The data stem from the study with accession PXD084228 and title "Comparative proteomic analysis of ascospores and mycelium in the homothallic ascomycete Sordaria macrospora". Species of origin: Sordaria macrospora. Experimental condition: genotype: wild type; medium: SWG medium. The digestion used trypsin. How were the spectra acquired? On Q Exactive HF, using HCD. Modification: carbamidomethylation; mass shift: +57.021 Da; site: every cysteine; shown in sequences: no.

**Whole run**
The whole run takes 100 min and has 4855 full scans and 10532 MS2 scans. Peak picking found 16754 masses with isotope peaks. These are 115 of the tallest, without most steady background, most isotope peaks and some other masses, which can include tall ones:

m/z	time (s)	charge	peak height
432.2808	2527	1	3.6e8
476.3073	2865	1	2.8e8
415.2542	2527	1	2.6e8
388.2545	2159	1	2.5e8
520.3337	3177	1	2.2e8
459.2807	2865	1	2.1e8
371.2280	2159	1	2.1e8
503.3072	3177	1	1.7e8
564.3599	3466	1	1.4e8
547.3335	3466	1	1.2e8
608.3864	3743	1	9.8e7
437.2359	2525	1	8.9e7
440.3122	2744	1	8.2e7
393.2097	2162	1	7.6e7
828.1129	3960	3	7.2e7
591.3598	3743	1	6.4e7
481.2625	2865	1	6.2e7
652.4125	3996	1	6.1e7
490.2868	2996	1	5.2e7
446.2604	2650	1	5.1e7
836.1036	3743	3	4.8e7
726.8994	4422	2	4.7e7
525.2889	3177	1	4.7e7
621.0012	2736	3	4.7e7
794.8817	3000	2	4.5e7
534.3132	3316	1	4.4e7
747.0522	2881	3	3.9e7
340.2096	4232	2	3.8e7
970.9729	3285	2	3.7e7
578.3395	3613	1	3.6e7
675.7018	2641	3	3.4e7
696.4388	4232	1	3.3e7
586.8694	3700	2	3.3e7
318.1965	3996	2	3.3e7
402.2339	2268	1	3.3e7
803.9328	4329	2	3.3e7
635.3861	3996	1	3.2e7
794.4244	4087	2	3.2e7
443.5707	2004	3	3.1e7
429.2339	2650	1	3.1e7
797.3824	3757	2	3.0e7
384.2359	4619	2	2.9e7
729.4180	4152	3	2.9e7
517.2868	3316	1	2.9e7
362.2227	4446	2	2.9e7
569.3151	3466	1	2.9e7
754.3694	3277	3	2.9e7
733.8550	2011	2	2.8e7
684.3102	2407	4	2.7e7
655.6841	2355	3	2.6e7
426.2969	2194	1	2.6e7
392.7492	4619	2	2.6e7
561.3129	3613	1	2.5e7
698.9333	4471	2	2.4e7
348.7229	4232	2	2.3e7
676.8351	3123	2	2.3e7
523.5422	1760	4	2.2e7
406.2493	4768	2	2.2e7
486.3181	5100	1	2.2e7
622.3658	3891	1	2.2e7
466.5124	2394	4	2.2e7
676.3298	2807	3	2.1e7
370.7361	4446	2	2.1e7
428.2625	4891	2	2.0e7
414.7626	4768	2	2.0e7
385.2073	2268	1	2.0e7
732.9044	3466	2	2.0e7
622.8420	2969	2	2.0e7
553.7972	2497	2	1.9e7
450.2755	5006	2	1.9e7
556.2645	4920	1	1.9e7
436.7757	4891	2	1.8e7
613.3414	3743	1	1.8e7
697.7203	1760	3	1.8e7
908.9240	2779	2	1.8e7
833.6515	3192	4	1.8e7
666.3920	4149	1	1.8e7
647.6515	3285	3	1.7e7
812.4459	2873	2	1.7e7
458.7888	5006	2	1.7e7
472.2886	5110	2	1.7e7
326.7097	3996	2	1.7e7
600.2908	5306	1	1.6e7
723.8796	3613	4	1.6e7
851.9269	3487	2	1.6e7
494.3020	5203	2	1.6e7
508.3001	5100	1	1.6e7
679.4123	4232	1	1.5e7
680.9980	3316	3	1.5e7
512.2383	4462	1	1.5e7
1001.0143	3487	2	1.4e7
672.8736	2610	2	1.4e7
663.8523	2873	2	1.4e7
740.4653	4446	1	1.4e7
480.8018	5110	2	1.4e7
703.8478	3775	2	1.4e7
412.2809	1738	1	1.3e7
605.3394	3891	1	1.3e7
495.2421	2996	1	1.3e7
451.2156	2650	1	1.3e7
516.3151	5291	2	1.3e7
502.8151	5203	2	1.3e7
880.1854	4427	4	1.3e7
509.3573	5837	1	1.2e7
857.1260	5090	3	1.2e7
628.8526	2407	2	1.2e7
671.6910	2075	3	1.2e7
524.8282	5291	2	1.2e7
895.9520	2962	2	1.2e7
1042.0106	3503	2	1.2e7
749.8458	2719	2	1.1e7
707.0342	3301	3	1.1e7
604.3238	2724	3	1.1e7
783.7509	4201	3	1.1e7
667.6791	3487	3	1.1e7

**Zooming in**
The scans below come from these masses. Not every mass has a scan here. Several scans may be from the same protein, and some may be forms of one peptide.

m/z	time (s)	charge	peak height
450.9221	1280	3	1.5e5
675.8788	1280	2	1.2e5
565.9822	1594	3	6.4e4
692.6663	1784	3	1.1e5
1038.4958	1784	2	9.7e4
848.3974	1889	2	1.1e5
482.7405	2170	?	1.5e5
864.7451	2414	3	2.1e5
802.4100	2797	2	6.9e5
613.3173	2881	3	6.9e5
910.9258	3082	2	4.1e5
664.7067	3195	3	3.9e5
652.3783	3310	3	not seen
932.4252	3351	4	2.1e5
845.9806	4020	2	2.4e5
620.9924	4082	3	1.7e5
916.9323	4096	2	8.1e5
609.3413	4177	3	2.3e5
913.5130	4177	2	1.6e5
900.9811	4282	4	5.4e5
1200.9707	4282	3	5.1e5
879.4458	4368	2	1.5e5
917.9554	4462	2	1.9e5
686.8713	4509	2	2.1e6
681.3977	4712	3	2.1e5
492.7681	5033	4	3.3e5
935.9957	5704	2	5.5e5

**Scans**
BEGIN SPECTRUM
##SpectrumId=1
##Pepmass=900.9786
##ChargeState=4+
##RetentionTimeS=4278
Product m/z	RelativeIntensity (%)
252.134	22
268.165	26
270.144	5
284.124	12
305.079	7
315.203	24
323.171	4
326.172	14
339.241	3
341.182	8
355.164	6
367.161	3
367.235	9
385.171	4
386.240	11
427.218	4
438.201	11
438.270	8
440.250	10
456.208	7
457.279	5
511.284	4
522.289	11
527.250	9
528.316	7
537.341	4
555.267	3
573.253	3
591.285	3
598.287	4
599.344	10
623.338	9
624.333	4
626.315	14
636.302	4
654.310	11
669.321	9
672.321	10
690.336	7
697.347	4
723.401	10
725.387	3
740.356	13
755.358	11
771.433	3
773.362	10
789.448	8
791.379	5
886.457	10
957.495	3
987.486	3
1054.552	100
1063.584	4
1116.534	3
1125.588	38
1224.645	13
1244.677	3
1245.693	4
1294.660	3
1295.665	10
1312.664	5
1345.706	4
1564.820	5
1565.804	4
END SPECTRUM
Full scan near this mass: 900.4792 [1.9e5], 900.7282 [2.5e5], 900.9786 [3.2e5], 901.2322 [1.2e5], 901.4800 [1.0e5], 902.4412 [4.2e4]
Peaks accounted for: y3 +PAK (315.20), y4 +A (386.24), y5 +A (457.28), y6 +A (528.32), y7 +A (599.34), y9 +TA (771.43), y10 +D (886.46), y11 +A (957.50), y12 +P (1054.55), y13 +A (1125.59), y14 +V (1224.65), y18 (1564.82), b7 (690.34), b8 +T (791.38), b10 +PV (987.49), b11 +E (1116.53), b13 +PV (1312.66), y5-NH3 (440.25), y6-NH3 (511.28), y17-H2O^2 (725.39), b6-H2O (573.25), b7-H2O (672.32), b8-H2O (773.36), b13-H2O (1294.66), internal-PAT-H2O (252.13), internal-PVA (268.17), internal-PAT (270.14), internal-ADP (284.12), internal-PVE (326.17), internal-PATA (341.18), internal-ADPA (355.16), internal-VPVA (367.24), internal-DPAT (385.17), internal-TPVE (427.22), internal-PVAVA (438.27), internal-PADTA (456.21), internal-PVEPV (522.29), internal-PVAVAV (537.34), b13-H2O+i (1295.67)
Proposed sequence: AESTTTVTPVEPVPVAVAVADPATAVAPADTAAAAAPAK isolated at M+2 - 90%

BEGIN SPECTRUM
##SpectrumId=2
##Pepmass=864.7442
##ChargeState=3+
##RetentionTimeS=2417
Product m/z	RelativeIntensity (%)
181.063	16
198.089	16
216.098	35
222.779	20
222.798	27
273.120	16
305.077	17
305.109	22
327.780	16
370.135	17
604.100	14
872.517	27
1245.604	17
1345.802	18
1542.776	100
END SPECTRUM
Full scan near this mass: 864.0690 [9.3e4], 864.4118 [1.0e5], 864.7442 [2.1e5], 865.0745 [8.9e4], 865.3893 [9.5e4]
Peaks accounted for: y8 (872.52), y14 (1542.78), y24^2 (1245.60), b2 +TN (216.10), b3 +G (273.12), b2-H2O (198.09), b4-H2O (370.14)
Proposed sequence: TNGDSAESSSLPSLEDEGEIGQLKK isolated at M+1 - 50%

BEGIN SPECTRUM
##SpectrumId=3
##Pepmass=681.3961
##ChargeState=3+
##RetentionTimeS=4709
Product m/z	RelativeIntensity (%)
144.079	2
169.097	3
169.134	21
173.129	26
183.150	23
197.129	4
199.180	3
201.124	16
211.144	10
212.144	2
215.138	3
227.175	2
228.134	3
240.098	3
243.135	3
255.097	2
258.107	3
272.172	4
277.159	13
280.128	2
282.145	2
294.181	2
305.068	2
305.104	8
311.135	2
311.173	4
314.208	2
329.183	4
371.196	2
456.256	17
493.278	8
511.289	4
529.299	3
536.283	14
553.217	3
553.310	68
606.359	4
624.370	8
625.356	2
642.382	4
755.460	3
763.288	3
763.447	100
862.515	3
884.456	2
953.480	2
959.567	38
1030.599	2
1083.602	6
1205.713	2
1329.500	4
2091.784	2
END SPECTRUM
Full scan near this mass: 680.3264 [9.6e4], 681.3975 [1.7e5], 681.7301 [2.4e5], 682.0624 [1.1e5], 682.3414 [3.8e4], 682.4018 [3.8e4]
Peaks accounted for: y2 +PR (272.17), y4 +PS (456.26), y5 +P (553.31), y5^2 (277.16), y7 +PL (763.45), y8 +V (862.52), y9 +P (959.57), y10 +A (1030.60), b2 +SL (201.12), b3 +I (314.21), b5 +NT (529.30), b6 +L (642.38), b7 +L (755.46), b10 +EQA (1083.60), y5-NH3 (536.28), b5-H2O (511.29), b6-H2O (624.37), b6-NH3 (625.36), a2 (173.13), internal-AP (169.10), internal-PV-CO (169.13), internal-PL-CO (183.15), internal-PV (197.13), internal-LI-CO (199.18), internal-PL (211.14), internal-TL (215.14), internal-LI (227.18), internal-IN (228.13), internal-EQ-H2O (240.10), internal-LE (243.14), internal-EQ (258.11), internal-PPS (282.15), internal-PVP (294.18), internal-INT-H2O (311.17), internal-INT (329.18)
Proposed sequence: SLINTLLEQAPVPLPPSPR - 99%

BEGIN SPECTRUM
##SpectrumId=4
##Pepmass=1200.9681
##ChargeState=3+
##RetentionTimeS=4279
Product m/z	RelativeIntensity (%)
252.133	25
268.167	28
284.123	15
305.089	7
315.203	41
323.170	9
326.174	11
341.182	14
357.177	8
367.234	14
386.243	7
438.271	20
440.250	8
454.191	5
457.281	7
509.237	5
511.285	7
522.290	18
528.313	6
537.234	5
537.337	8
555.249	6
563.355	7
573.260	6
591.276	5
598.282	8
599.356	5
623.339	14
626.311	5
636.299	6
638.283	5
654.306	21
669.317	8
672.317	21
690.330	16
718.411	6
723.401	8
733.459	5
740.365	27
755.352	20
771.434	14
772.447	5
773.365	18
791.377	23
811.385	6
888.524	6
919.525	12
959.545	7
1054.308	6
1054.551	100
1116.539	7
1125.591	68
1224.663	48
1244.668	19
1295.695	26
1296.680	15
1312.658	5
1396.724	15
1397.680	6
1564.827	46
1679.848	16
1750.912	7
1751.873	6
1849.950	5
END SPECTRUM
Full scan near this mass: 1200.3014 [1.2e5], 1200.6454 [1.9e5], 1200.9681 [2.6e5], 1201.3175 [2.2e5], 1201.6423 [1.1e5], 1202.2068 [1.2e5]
Peaks accounted for: y3 +PAK (315.20), y4 +A (386.24), y5 +A (457.28), y6 +A (528.31), y7 +A (599.36), y9 +TA (771.43), y12 +PAD (1054.55), y13 +A (1125.59), y14 +V (1224.66), y15 +A (1295.70), y16 +T (1396.72), y18 +PA (1564.83), y19 +D (1679.85), y20 +A (1750.91), y21 +V (1849.95), b7 (690.33), b8 +T (791.38), b11 +PVE (1116.54), b13 +PV (1312.66), y5-NH3 (440.25), y6-NH3 (511.29), b6-H2O (573.26), b7-H2O (672.32), b8-H2O (773.37), internal-PVA (268.17), internal-ADP (284.12), internal-PATA (341.18), internal-AVAD (357.18), internal-VPVA (367.23), internal-PVAVA (438.27), internal-PVEPV (522.29), internal-PVAVAV (537.34), internal-PVPVAV (563.36)
Proposed sequence: AESTTTVTPVEPVPVAVAVADPATAVAPADTAAAAAPAK isolated at M+2 - 99%

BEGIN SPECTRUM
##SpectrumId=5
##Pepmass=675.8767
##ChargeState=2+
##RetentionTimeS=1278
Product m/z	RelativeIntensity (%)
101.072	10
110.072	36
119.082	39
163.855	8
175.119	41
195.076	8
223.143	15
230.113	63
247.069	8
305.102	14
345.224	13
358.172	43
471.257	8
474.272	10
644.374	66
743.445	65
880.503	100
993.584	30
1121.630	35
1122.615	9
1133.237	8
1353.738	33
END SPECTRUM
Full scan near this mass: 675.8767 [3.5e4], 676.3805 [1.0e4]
Peaks accounted for: y1 +R (175.12), y3 +AV (345.22), y4 +E (474.27), y6 +AV (644.37), y7 +V (743.45), y8 +H (880.50), y9 +L (993.58), y10 +Q (1121.63), b2 +TQ (230.11), b3 +Q (358.17), b4 +L (471.26), Imm-Q (101.07), Imm-H (110.07)
Proposed sequence: TQQLHVAVEAVR - 99%

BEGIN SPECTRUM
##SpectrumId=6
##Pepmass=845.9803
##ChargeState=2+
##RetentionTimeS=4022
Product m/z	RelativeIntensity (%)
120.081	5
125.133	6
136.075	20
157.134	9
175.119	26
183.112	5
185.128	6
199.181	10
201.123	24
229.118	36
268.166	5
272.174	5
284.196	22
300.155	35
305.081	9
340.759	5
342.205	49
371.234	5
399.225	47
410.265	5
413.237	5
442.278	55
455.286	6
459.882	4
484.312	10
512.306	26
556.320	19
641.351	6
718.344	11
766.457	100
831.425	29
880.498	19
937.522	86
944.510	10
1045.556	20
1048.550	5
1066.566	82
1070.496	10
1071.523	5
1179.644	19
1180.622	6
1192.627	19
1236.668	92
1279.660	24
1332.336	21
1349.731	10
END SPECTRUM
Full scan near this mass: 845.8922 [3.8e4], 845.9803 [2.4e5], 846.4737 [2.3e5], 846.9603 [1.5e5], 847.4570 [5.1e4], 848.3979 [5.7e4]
Peaks accounted for: y1 +R (175.12), y4 +PAV (442.28), y5 +N (556.32), y7 +PI (766.46), y8 +N (880.50), y9 +G (937.52), y10 +E (1066.57), y11 +I (1179.64), y12 +G (1236.67), b2 +LD (229.12), b3 +I (342.21), b4 +L (455.29), b5 +G (512.31), y10-H2O (1048.55), a2 (201.12), a5 (484.31), internal-PAV (268.17), internal-ILG (284.20), internal-GIE (300.16), internal-DILG (399.23), internal-LGIE (413.24)
Proposed sequence: LDILGIEGNPINPAVR - 99%

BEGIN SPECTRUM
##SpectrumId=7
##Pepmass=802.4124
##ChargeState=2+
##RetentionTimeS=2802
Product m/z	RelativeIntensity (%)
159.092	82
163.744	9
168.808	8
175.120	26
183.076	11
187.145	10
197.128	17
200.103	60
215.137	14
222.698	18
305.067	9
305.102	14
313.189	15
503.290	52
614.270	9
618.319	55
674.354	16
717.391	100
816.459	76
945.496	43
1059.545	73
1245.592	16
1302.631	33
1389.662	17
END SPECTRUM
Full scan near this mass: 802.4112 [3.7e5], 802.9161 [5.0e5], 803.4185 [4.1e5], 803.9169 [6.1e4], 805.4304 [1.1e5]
Peaks accounted for: y1 +R (175.12), y4 +TNL (503.29), y5 +D (618.32), y6 +V (717.39), y7 +V (816.46), y8 +E (945.50), y9 +N (1059.55), y11 +GW (1302.63), y12 +S (1389.66), b2 +LT (215.14), b2-H2O (197.13), a2 (187.15), Imm-W (159.09)
Proposed sequence: LTSGWNEVVDTNLR - 99%

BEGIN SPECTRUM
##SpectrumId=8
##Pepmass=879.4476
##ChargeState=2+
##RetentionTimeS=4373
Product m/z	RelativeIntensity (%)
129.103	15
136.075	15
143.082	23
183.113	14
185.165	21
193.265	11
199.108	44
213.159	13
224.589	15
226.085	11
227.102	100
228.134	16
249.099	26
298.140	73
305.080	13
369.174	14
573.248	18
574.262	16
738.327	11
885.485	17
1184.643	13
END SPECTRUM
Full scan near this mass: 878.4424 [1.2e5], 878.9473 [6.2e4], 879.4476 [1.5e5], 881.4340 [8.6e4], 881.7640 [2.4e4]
Peaks accounted for: y8 (885.49), y11 +DAI (1184.64), b2 +[Gln->pyro-Glu]-QH (249.10), b5 +PDL (574.26)
Proposed sequence: [Gln->pyro-Glu]-QHPDLDAISPLAWGVR - 55%

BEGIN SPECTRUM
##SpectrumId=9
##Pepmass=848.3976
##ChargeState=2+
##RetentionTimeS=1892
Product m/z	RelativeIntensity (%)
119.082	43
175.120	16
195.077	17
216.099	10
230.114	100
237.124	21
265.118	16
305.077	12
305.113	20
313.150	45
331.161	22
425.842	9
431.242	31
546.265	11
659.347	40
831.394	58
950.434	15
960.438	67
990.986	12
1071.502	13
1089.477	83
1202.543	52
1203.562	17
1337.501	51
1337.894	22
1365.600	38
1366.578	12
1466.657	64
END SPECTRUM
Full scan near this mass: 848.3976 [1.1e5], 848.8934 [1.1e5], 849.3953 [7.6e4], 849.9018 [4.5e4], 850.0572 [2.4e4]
Peaks accounted for: y1 +R (175.12), y4 +NAA (431.24), y5 +D (546.27), y6 +L (659.35), y8 +GD (831.39), y9 +E (960.44), y10 +E (1089.48), y13 +TYL (1466.66), b2 +TQ (230.11), b3 +T (331.16), b3-H2O (313.15), internal-TY-CO (237.12), internal-TY (265.12)
Proposed sequence: TQTYLEEGDLDNAAR - 99%

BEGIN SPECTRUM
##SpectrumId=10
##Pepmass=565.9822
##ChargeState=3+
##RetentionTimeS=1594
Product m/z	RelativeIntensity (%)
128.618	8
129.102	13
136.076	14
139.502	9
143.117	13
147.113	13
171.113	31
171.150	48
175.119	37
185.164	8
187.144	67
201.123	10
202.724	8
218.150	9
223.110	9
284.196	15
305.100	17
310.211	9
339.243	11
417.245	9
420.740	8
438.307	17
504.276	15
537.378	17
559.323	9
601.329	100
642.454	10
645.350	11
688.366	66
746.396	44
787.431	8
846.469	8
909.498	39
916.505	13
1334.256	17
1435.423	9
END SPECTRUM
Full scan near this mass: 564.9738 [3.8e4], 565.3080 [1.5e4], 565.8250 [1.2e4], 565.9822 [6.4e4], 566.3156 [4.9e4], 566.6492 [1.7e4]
Peaks accounted for: y1 +R (175.12), y3 +LE (417.25), y4 +S (504.28), y5 +P (601.33), y6 +S (688.37), y7 +V (787.43), b3 +KPI (339.24), b4 +V (438.31), b5 +V (537.38), b8 +QED (909.50), internal-SL (201.12), internal-PIV (310.21)
Proposed sequence: KPIVVQEDVSPSLER - 99%

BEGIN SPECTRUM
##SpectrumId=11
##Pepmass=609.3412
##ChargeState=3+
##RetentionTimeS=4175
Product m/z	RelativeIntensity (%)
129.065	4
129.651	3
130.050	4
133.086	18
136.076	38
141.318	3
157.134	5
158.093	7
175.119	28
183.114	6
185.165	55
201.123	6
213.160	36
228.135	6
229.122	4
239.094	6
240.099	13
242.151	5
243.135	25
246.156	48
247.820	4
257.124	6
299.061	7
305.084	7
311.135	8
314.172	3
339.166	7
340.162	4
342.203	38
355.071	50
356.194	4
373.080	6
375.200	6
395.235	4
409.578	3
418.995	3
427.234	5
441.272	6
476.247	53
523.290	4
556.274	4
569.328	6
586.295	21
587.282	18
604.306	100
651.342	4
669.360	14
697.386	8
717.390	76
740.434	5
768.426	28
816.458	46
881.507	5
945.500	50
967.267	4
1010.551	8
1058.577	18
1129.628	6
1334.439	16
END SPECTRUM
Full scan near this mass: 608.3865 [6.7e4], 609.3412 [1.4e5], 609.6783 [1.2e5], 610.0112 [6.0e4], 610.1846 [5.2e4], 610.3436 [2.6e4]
Peaks accounted for: y1 +R (175.12), y2 +A (246.16), y3 +E (375.20), y4 +T (476.25), y5 +Q (604.31), y6 +I (717.39), y7 +V (816.46), y8 +E (945.50), y9 +L (1058.58), y10 +A (1129.63), b2 +VL (213.16), b3 +E (342.20), b4 +V (441.27), b5 +Q (569.33), b6 +Q (697.39), b7 +A (768.43), b8 +L (881.51), b9 +E (1010.55), y1-NH3 (158.09), y5-H2O (586.30), y5-NH3 (587.28), a2 (185.17), a7 (740.43), internal-VQ (228.14), internal-IQ (242.15), internal-LE (243.14), internal-QQ (257.12), internal-ALE (314.17), internal-VQQ (356.19), internal-VQQA (427.23)
Proposed sequence: VLEVQQALEVIQTEAR - 99%

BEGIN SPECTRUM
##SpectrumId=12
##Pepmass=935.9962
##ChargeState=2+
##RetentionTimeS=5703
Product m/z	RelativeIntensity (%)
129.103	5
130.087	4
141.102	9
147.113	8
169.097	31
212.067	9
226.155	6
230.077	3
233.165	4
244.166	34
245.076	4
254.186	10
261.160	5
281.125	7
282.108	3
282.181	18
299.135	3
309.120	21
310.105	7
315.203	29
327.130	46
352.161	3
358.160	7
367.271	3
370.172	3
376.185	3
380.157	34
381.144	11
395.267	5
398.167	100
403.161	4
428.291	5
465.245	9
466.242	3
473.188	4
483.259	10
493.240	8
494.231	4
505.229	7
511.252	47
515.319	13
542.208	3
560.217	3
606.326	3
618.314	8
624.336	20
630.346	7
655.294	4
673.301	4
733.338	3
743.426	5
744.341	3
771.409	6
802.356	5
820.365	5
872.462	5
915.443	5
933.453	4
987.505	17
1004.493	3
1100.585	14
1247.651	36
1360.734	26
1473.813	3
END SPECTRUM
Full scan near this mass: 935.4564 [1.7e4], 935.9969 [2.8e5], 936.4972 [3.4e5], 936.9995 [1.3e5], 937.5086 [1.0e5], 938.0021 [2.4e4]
Peaks accounted for: -
Proposed sequence: no peptide assigned

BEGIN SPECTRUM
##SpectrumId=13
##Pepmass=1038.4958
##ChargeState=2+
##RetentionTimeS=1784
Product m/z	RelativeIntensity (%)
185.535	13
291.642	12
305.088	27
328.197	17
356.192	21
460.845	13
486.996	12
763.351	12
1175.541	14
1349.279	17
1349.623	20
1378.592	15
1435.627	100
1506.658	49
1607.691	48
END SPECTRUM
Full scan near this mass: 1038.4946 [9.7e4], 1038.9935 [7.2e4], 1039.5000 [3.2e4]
Peaks accounted for: y13 (1378.59), y14 +G (1435.63), y15 +A (1506.66), y16 +T (1607.69), b5 (356.19), a5 (328.20)
Proposed sequence: GIGGALTAGGTNASGETEEEVR - 60%

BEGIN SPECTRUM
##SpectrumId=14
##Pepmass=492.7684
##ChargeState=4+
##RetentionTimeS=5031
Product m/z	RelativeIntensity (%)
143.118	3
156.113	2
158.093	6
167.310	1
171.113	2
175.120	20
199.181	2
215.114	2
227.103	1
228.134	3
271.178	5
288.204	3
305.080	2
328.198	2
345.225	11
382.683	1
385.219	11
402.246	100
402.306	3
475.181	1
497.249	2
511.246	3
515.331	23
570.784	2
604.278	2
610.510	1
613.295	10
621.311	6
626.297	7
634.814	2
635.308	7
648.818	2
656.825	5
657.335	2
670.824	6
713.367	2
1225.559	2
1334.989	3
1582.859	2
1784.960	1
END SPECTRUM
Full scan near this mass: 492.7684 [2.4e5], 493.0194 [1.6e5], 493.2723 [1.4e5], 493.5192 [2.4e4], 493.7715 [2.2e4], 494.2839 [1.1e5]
Peaks accounted for: y1 +R (175.12), y3 +LG (345.23), y4 +G (402.25), y5 +L (515.33), y1-NH3 (158.09), y2-NH3 (215.11), y3-NH3 (328.20), y4-NH3 (385.22), internal-LG-CO (143.12), internal-LG (171.11), internal-QV (228.13)
Proposed sequence: KGGARFFQVGFEELGLGR - 60%

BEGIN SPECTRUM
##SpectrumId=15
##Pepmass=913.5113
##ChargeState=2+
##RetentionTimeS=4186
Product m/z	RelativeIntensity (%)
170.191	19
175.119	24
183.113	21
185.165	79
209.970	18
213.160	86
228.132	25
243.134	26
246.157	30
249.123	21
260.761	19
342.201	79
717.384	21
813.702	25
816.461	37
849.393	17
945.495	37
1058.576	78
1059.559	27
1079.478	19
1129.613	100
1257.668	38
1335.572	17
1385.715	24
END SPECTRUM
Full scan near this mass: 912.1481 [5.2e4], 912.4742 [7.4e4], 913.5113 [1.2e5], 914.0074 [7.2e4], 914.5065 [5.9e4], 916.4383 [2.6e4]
Same neutral mass as scan 11, in a different charge state and at about the same time. Shared peaks include that scan's b3, y1, y2, y6, y7, y8, y9 and y10.
Peaks accounted for: y1 +R (175.12), y2 +A (246.16), y6 (717.38), y7 +V (816.46), y8 +E (945.50), y9 +L (1058.58), y10 +A (1129.61), y11 +Q (1257.67), y12 +Q (1385.72), b2 +VL (213.16), b3 +E (342.20), a2 (185.17), internal-VQ (228.13), internal-LE (243.13)
Proposed sequence: VLEVQQALEVIQTEAR - 99%

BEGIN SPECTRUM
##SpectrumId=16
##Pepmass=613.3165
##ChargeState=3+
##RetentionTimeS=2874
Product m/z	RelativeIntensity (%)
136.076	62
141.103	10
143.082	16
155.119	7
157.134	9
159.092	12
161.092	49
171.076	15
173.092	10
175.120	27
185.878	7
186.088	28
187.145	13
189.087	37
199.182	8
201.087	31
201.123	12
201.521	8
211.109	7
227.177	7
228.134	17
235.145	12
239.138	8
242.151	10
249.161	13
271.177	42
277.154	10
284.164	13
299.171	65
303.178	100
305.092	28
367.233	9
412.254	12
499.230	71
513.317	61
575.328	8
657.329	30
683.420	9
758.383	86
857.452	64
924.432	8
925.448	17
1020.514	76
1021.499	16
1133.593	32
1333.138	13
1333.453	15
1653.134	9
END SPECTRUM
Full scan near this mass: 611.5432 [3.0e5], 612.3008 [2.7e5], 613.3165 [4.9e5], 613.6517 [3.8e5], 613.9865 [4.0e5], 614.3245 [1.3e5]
Peaks accounted for: -
Proposed sequence: unidentified

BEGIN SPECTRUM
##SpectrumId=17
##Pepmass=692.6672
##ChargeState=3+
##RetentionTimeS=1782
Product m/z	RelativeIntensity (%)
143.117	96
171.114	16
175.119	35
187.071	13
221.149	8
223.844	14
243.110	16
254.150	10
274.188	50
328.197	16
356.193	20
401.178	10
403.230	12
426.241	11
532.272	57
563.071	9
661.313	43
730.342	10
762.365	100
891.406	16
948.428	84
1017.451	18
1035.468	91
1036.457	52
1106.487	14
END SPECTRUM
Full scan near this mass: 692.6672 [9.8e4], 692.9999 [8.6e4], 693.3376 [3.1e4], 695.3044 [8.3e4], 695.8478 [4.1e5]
Peaks accounted for: y1 +R (175.12), y2 +V (274.19), y3 +E (403.23), y4 +E (532.27), y5 +E (661.31), y6 +T (762.37), y7 +E (891.41), y8 +G (948.43), y9 +S (1035.47), y10 +A (1106.49), b2 +GI (171.11), b5 +GGA (356.19), y9-H2O (1017.45), a2 (143.12), a5 (328.20), internal-GE (187.07)
Proposed sequence: GIGGALTAGGTNASGETEEEVR - 99%

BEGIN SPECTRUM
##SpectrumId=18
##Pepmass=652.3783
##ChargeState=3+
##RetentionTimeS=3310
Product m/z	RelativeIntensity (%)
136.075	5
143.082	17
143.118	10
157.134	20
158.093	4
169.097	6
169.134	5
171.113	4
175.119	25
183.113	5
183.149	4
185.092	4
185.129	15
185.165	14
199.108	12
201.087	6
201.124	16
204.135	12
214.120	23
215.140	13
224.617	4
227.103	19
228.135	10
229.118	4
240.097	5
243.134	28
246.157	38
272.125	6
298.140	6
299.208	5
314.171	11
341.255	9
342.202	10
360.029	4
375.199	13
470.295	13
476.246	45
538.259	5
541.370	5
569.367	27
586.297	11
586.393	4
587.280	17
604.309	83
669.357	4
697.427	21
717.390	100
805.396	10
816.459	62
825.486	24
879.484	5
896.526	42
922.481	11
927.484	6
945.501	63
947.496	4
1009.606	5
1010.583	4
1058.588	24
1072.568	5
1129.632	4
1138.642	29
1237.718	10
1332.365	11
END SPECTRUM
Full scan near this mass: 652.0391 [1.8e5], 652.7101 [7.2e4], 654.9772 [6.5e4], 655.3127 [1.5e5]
Peaks accounted for: y1 +R (175.12), y2 +A (246.16), y3 +E (375.20), y4 +T (476.25), y5 +Q (604.31), y6 +I (717.39), y7 +V (816.46), y8 +E (945.50), y9 +L (1058.59), y10 +A (1129.63), b3 +KVL (341.26), b4 +E (470.30), b5 +V (569.37), b6 +Q (697.43), b7 +Q (825.49), b8 +A (896.53), b9 +L (1009.61), b10 +E (1138.64), b11 +V (1237.72), y1-NH3 (158.09), y5-H2O (586.30), y5-NH3 (587.28), y8-H2O (927.48), a5 (541.37), internal-AL-CO (157.13), internal-AL (185.13), internal-EA (201.09), internal-EV-CO (201.12), internal-LE-CO (215.14), internal-VQ (228.14), internal-EV (229.12), internal-LE (243.13), internal-ALE (314.17), internal-VLE (342.20)
Proposed sequence: KVLEVQQALEVIQTEAR isolated at M+1 - 99%

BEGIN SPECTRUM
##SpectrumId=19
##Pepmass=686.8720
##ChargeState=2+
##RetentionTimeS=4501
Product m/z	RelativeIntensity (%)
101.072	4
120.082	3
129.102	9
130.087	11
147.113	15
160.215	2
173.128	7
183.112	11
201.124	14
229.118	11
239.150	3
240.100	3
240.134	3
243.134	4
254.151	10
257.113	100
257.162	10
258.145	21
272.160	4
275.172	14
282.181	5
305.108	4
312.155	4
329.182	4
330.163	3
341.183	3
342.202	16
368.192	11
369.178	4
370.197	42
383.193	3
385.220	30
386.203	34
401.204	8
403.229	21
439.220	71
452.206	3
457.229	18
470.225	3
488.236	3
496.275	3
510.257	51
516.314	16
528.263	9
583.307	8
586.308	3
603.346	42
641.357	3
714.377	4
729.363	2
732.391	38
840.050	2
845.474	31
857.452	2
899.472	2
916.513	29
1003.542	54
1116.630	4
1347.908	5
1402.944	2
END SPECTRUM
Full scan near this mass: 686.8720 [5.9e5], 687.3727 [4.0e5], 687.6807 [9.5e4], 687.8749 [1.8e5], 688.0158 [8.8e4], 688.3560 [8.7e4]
Peaks accounted for: y1 +K (147.11), y8 (845.47), y9 +A (916.51), b2 +LD (229.12), b4 +VE (457.23), b5 +A (528.26), y1-H2O (129.10), y1-NH3 (130.09), b4-H2O (439.22), b5-H2O (510.26), a2 (201.12)
Proposed sequence: LDVEAEAEVAKAK - 30%

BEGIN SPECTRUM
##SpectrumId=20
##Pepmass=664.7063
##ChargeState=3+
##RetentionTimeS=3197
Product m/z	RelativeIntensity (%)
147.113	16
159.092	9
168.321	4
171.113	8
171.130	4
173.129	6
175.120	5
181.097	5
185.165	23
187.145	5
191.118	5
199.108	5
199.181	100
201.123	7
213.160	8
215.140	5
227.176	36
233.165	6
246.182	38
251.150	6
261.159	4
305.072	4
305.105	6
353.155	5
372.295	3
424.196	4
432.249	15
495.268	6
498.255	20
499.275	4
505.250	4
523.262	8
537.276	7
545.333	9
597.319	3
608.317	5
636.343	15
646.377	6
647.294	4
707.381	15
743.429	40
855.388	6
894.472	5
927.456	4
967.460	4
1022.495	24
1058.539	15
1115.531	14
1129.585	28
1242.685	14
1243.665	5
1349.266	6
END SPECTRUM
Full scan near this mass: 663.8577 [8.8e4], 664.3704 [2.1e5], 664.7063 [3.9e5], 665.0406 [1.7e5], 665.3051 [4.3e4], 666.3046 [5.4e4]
Peaks accounted for: y1 +K (147.11), y2 +V (246.18), y4 +AD (432.25), y5 +L (545.33), y6 +T (646.38), y7 +P (743.43), y9 +WE (1058.54), y10 +A (1129.59), y11 +L (1242.69), b2 +II (227.18), a2 (199.18), internal-VA (171.11), internal-PT-H2O (181.10), internal-IV-CO (185.17), internal-TL-CO (187.15), internal-PT (199.11), internal-IV (213.16), internal-TL (215.14), internal-HL (251.15), internal-NTH (353.16), internal-ANTH (424.20), internal-PTLAD (498.26), Imm-W (159.09)
Proposed sequence: IIVANTHLAWEPTLADVK isolated at M+1 - 95%

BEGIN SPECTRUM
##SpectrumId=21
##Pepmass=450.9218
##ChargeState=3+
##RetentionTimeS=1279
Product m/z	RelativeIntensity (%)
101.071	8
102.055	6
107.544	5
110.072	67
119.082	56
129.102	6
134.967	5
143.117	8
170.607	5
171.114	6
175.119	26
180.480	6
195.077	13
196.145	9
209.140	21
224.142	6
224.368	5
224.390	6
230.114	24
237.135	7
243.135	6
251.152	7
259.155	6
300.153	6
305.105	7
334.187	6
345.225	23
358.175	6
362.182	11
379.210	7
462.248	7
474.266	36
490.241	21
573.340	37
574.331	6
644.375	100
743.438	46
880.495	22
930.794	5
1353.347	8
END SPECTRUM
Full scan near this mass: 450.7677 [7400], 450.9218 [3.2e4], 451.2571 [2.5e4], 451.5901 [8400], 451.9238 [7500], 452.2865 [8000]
Same neutral mass as scan 5, at another charge and at about the same time. Recurring here: scan 5's b2, b3, y1, y3, y4, y6, y7 and y8.
Peaks accounted for: y1 +R (175.12), y3 +AV (345.23), y4 +E (474.27), y5 +V (573.34), y6 +A (644.38), y7 +V (743.44), y8 +H (880.50), b2 +TQ (230.11), b3 +Q (358.18), internal-VA-CO (143.12), internal-VA (171.11), internal-HV-CO (209.14), internal-HV (237.14), internal-LH (251.15), internal-AVE (300.15), internal-QLH (379.21), Imm-Q (101.07), Imm-E (102.06), Imm-H (110.07)
Proposed sequence: TQQLHVAVEAVR - 99%

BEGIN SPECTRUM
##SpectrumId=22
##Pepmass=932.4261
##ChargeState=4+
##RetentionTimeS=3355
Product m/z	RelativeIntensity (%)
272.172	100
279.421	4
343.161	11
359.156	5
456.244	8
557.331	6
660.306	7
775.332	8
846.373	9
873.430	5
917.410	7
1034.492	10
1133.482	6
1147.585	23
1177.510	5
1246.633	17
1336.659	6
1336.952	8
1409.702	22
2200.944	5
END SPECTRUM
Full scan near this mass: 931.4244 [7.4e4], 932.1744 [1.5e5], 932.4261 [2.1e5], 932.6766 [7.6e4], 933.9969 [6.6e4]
Peaks accounted for: y2 +PR (272.17), y5 +SWD (660.31), y6 +D (775.33), y7 +A (846.37), y8 +A (917.41), y10 +SE (1133.48), internal-QTE (359.16)
Proposed sequence: DQLTETNLEQVADDSHPPQTETAASEAADSWDPR isolated at M+2 - 55%

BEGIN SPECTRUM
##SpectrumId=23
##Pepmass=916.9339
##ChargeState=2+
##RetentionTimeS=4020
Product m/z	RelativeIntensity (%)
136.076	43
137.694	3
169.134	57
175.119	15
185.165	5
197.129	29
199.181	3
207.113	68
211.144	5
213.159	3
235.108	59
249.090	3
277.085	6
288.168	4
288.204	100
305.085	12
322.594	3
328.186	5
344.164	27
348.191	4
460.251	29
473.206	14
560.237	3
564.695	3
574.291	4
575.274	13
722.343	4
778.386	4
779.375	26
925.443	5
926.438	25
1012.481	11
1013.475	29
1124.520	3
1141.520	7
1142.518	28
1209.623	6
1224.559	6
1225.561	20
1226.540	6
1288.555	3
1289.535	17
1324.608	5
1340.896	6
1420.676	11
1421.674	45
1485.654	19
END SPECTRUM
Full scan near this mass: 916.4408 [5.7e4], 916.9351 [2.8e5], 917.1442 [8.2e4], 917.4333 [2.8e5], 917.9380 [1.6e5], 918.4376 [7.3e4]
Peaks accounted for: -
Proposed sequence: unknown

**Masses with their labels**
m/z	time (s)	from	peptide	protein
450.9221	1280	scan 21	TQQLHVAVEAVR	MICOS complex subunit MIC60 (A0A8S9A589)
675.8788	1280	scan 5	TQQLHVAVEAVR	MICOS complex subunit MIC60 (A0A8S9A589)
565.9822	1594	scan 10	KPIVVQEDVSPSLER	CCR4-Not complex 3'-5'-exoribonuclease subunit Ccr4 (A0A8S8ZS29)
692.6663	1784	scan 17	GIGGALTAGGTNASGETEEEVR	CCR4-Not complex 3'-5'-exoribonuclease subunit Ccr4 (A0A8S8ZS29)
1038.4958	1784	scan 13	GIGGALTAGGTNASGETEEEVR (uncertain)	CCR4-Not complex 3'-5'-exoribonuclease subunit Ccr4 (A0A8S8ZS29), if the peptide is right
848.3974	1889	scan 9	TQTYLEEGDLDNAAR	MICOS complex subunit MIC60 (A0A8S9A589)
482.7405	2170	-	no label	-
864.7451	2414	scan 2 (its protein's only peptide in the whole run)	TNGDSAESSSLPSLEDEGEIGQLKK isolated at M+1 (uncertain)	RNA polymerase II degradation factor 1 (A0A8S9A1L1), if the peptide is right (rests on one peptide)
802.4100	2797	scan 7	LTSGWNEVVDTNLR	MICOS complex subunit MIC60 (A0A8S9A589)
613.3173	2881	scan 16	no label	-
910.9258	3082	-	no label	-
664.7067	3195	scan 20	IIVANTHLAWEPTLADVK isolated at M+1	CCR4-Not complex 3'-5'-exoribonuclease subunit Ccr4 (A0A8S8ZS29)
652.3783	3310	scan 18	KVLEVQQALEVIQTEAR isolated at M+1	MICOS complex subunit MIC60 (A0A8S9A589)
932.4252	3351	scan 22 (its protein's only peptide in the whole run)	DQLTETNLEQVADDSHPPQTETAASEAADSWDPR isolated at M+2 (uncertain)	RNA polymerase II degradation factor 1 (A0A8S9A1L1), if the peptide is right (rests on one peptide)
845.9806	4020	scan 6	LDILGIEGNPINPAVR	CCR4-Not complex 3'-5'-exoribonuclease subunit Ccr4 (A0A8S8ZS29)
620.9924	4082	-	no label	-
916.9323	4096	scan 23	no label	-
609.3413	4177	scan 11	VLEVQQALEVIQTEAR	MICOS complex subunit MIC60 (A0A8S9A589)
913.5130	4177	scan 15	VLEVQQALEVIQTEAR	MICOS complex subunit MIC60 (A0A8S9A589)
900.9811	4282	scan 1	AESTTTVTPVEPVPVAVAVADPATAVAPADTAAAAAPAK isolated at M+2	MICOS complex subunit MIC60 (A0A8S9A589)
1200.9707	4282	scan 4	AESTTTVTPVEPVPVAVAVADPATAVAPADTAAAAAPAK isolated at M+2	MICOS complex subunit MIC60 (A0A8S9A589)
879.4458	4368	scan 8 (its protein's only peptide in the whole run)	[Gln->pyro-Glu]-QHPDLDAISPLAWGVR (uncertain)	Uncharacterized protein (A0A8S8ZH25), if the peptide is right (rests on one peptide)
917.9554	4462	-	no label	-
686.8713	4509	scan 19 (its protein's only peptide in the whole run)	LDVEAEAEVAKAK (only a guess)	DNA damage-binding protein CMR1 (A0A8S8ZLG1), if the peptide is right (rests on one peptide)
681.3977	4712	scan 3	SLINTLLEQAPVPLPPSPR	CCR4-Not complex 3'-5'-exoribonuclease subunit Ccr4 (A0A8S8ZS29)
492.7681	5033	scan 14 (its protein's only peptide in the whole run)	KGGARFFQVGFEELGLGR (uncertain)	Glycoside hydrolase family 71 protein (A0A8S8ZH90), if the peptide is right (rests on one peptide)
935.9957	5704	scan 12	no label	-

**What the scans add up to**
- Scans 1, 4, 5, 7, 9, 11, 15, 18 and 21: 6 peptides of MICOS complex subunit MIC60 (SMACR_01581, A0A8S9A589). These scans cover residues 257-295, 494-519, 625-639 and 661-677 of its 684 residues.
- Scans 3, 6, 10, 17 and 20: 5 peptides of CCR4-Not complex 3'-5'-exoribonuclease subunit Ccr4 (SMACR_09140, A0A8S8ZS29). These scans cover residues 208-229, 336-351, 361-394 and 549-566 of its 789 residues. Scan 13 may belong here too.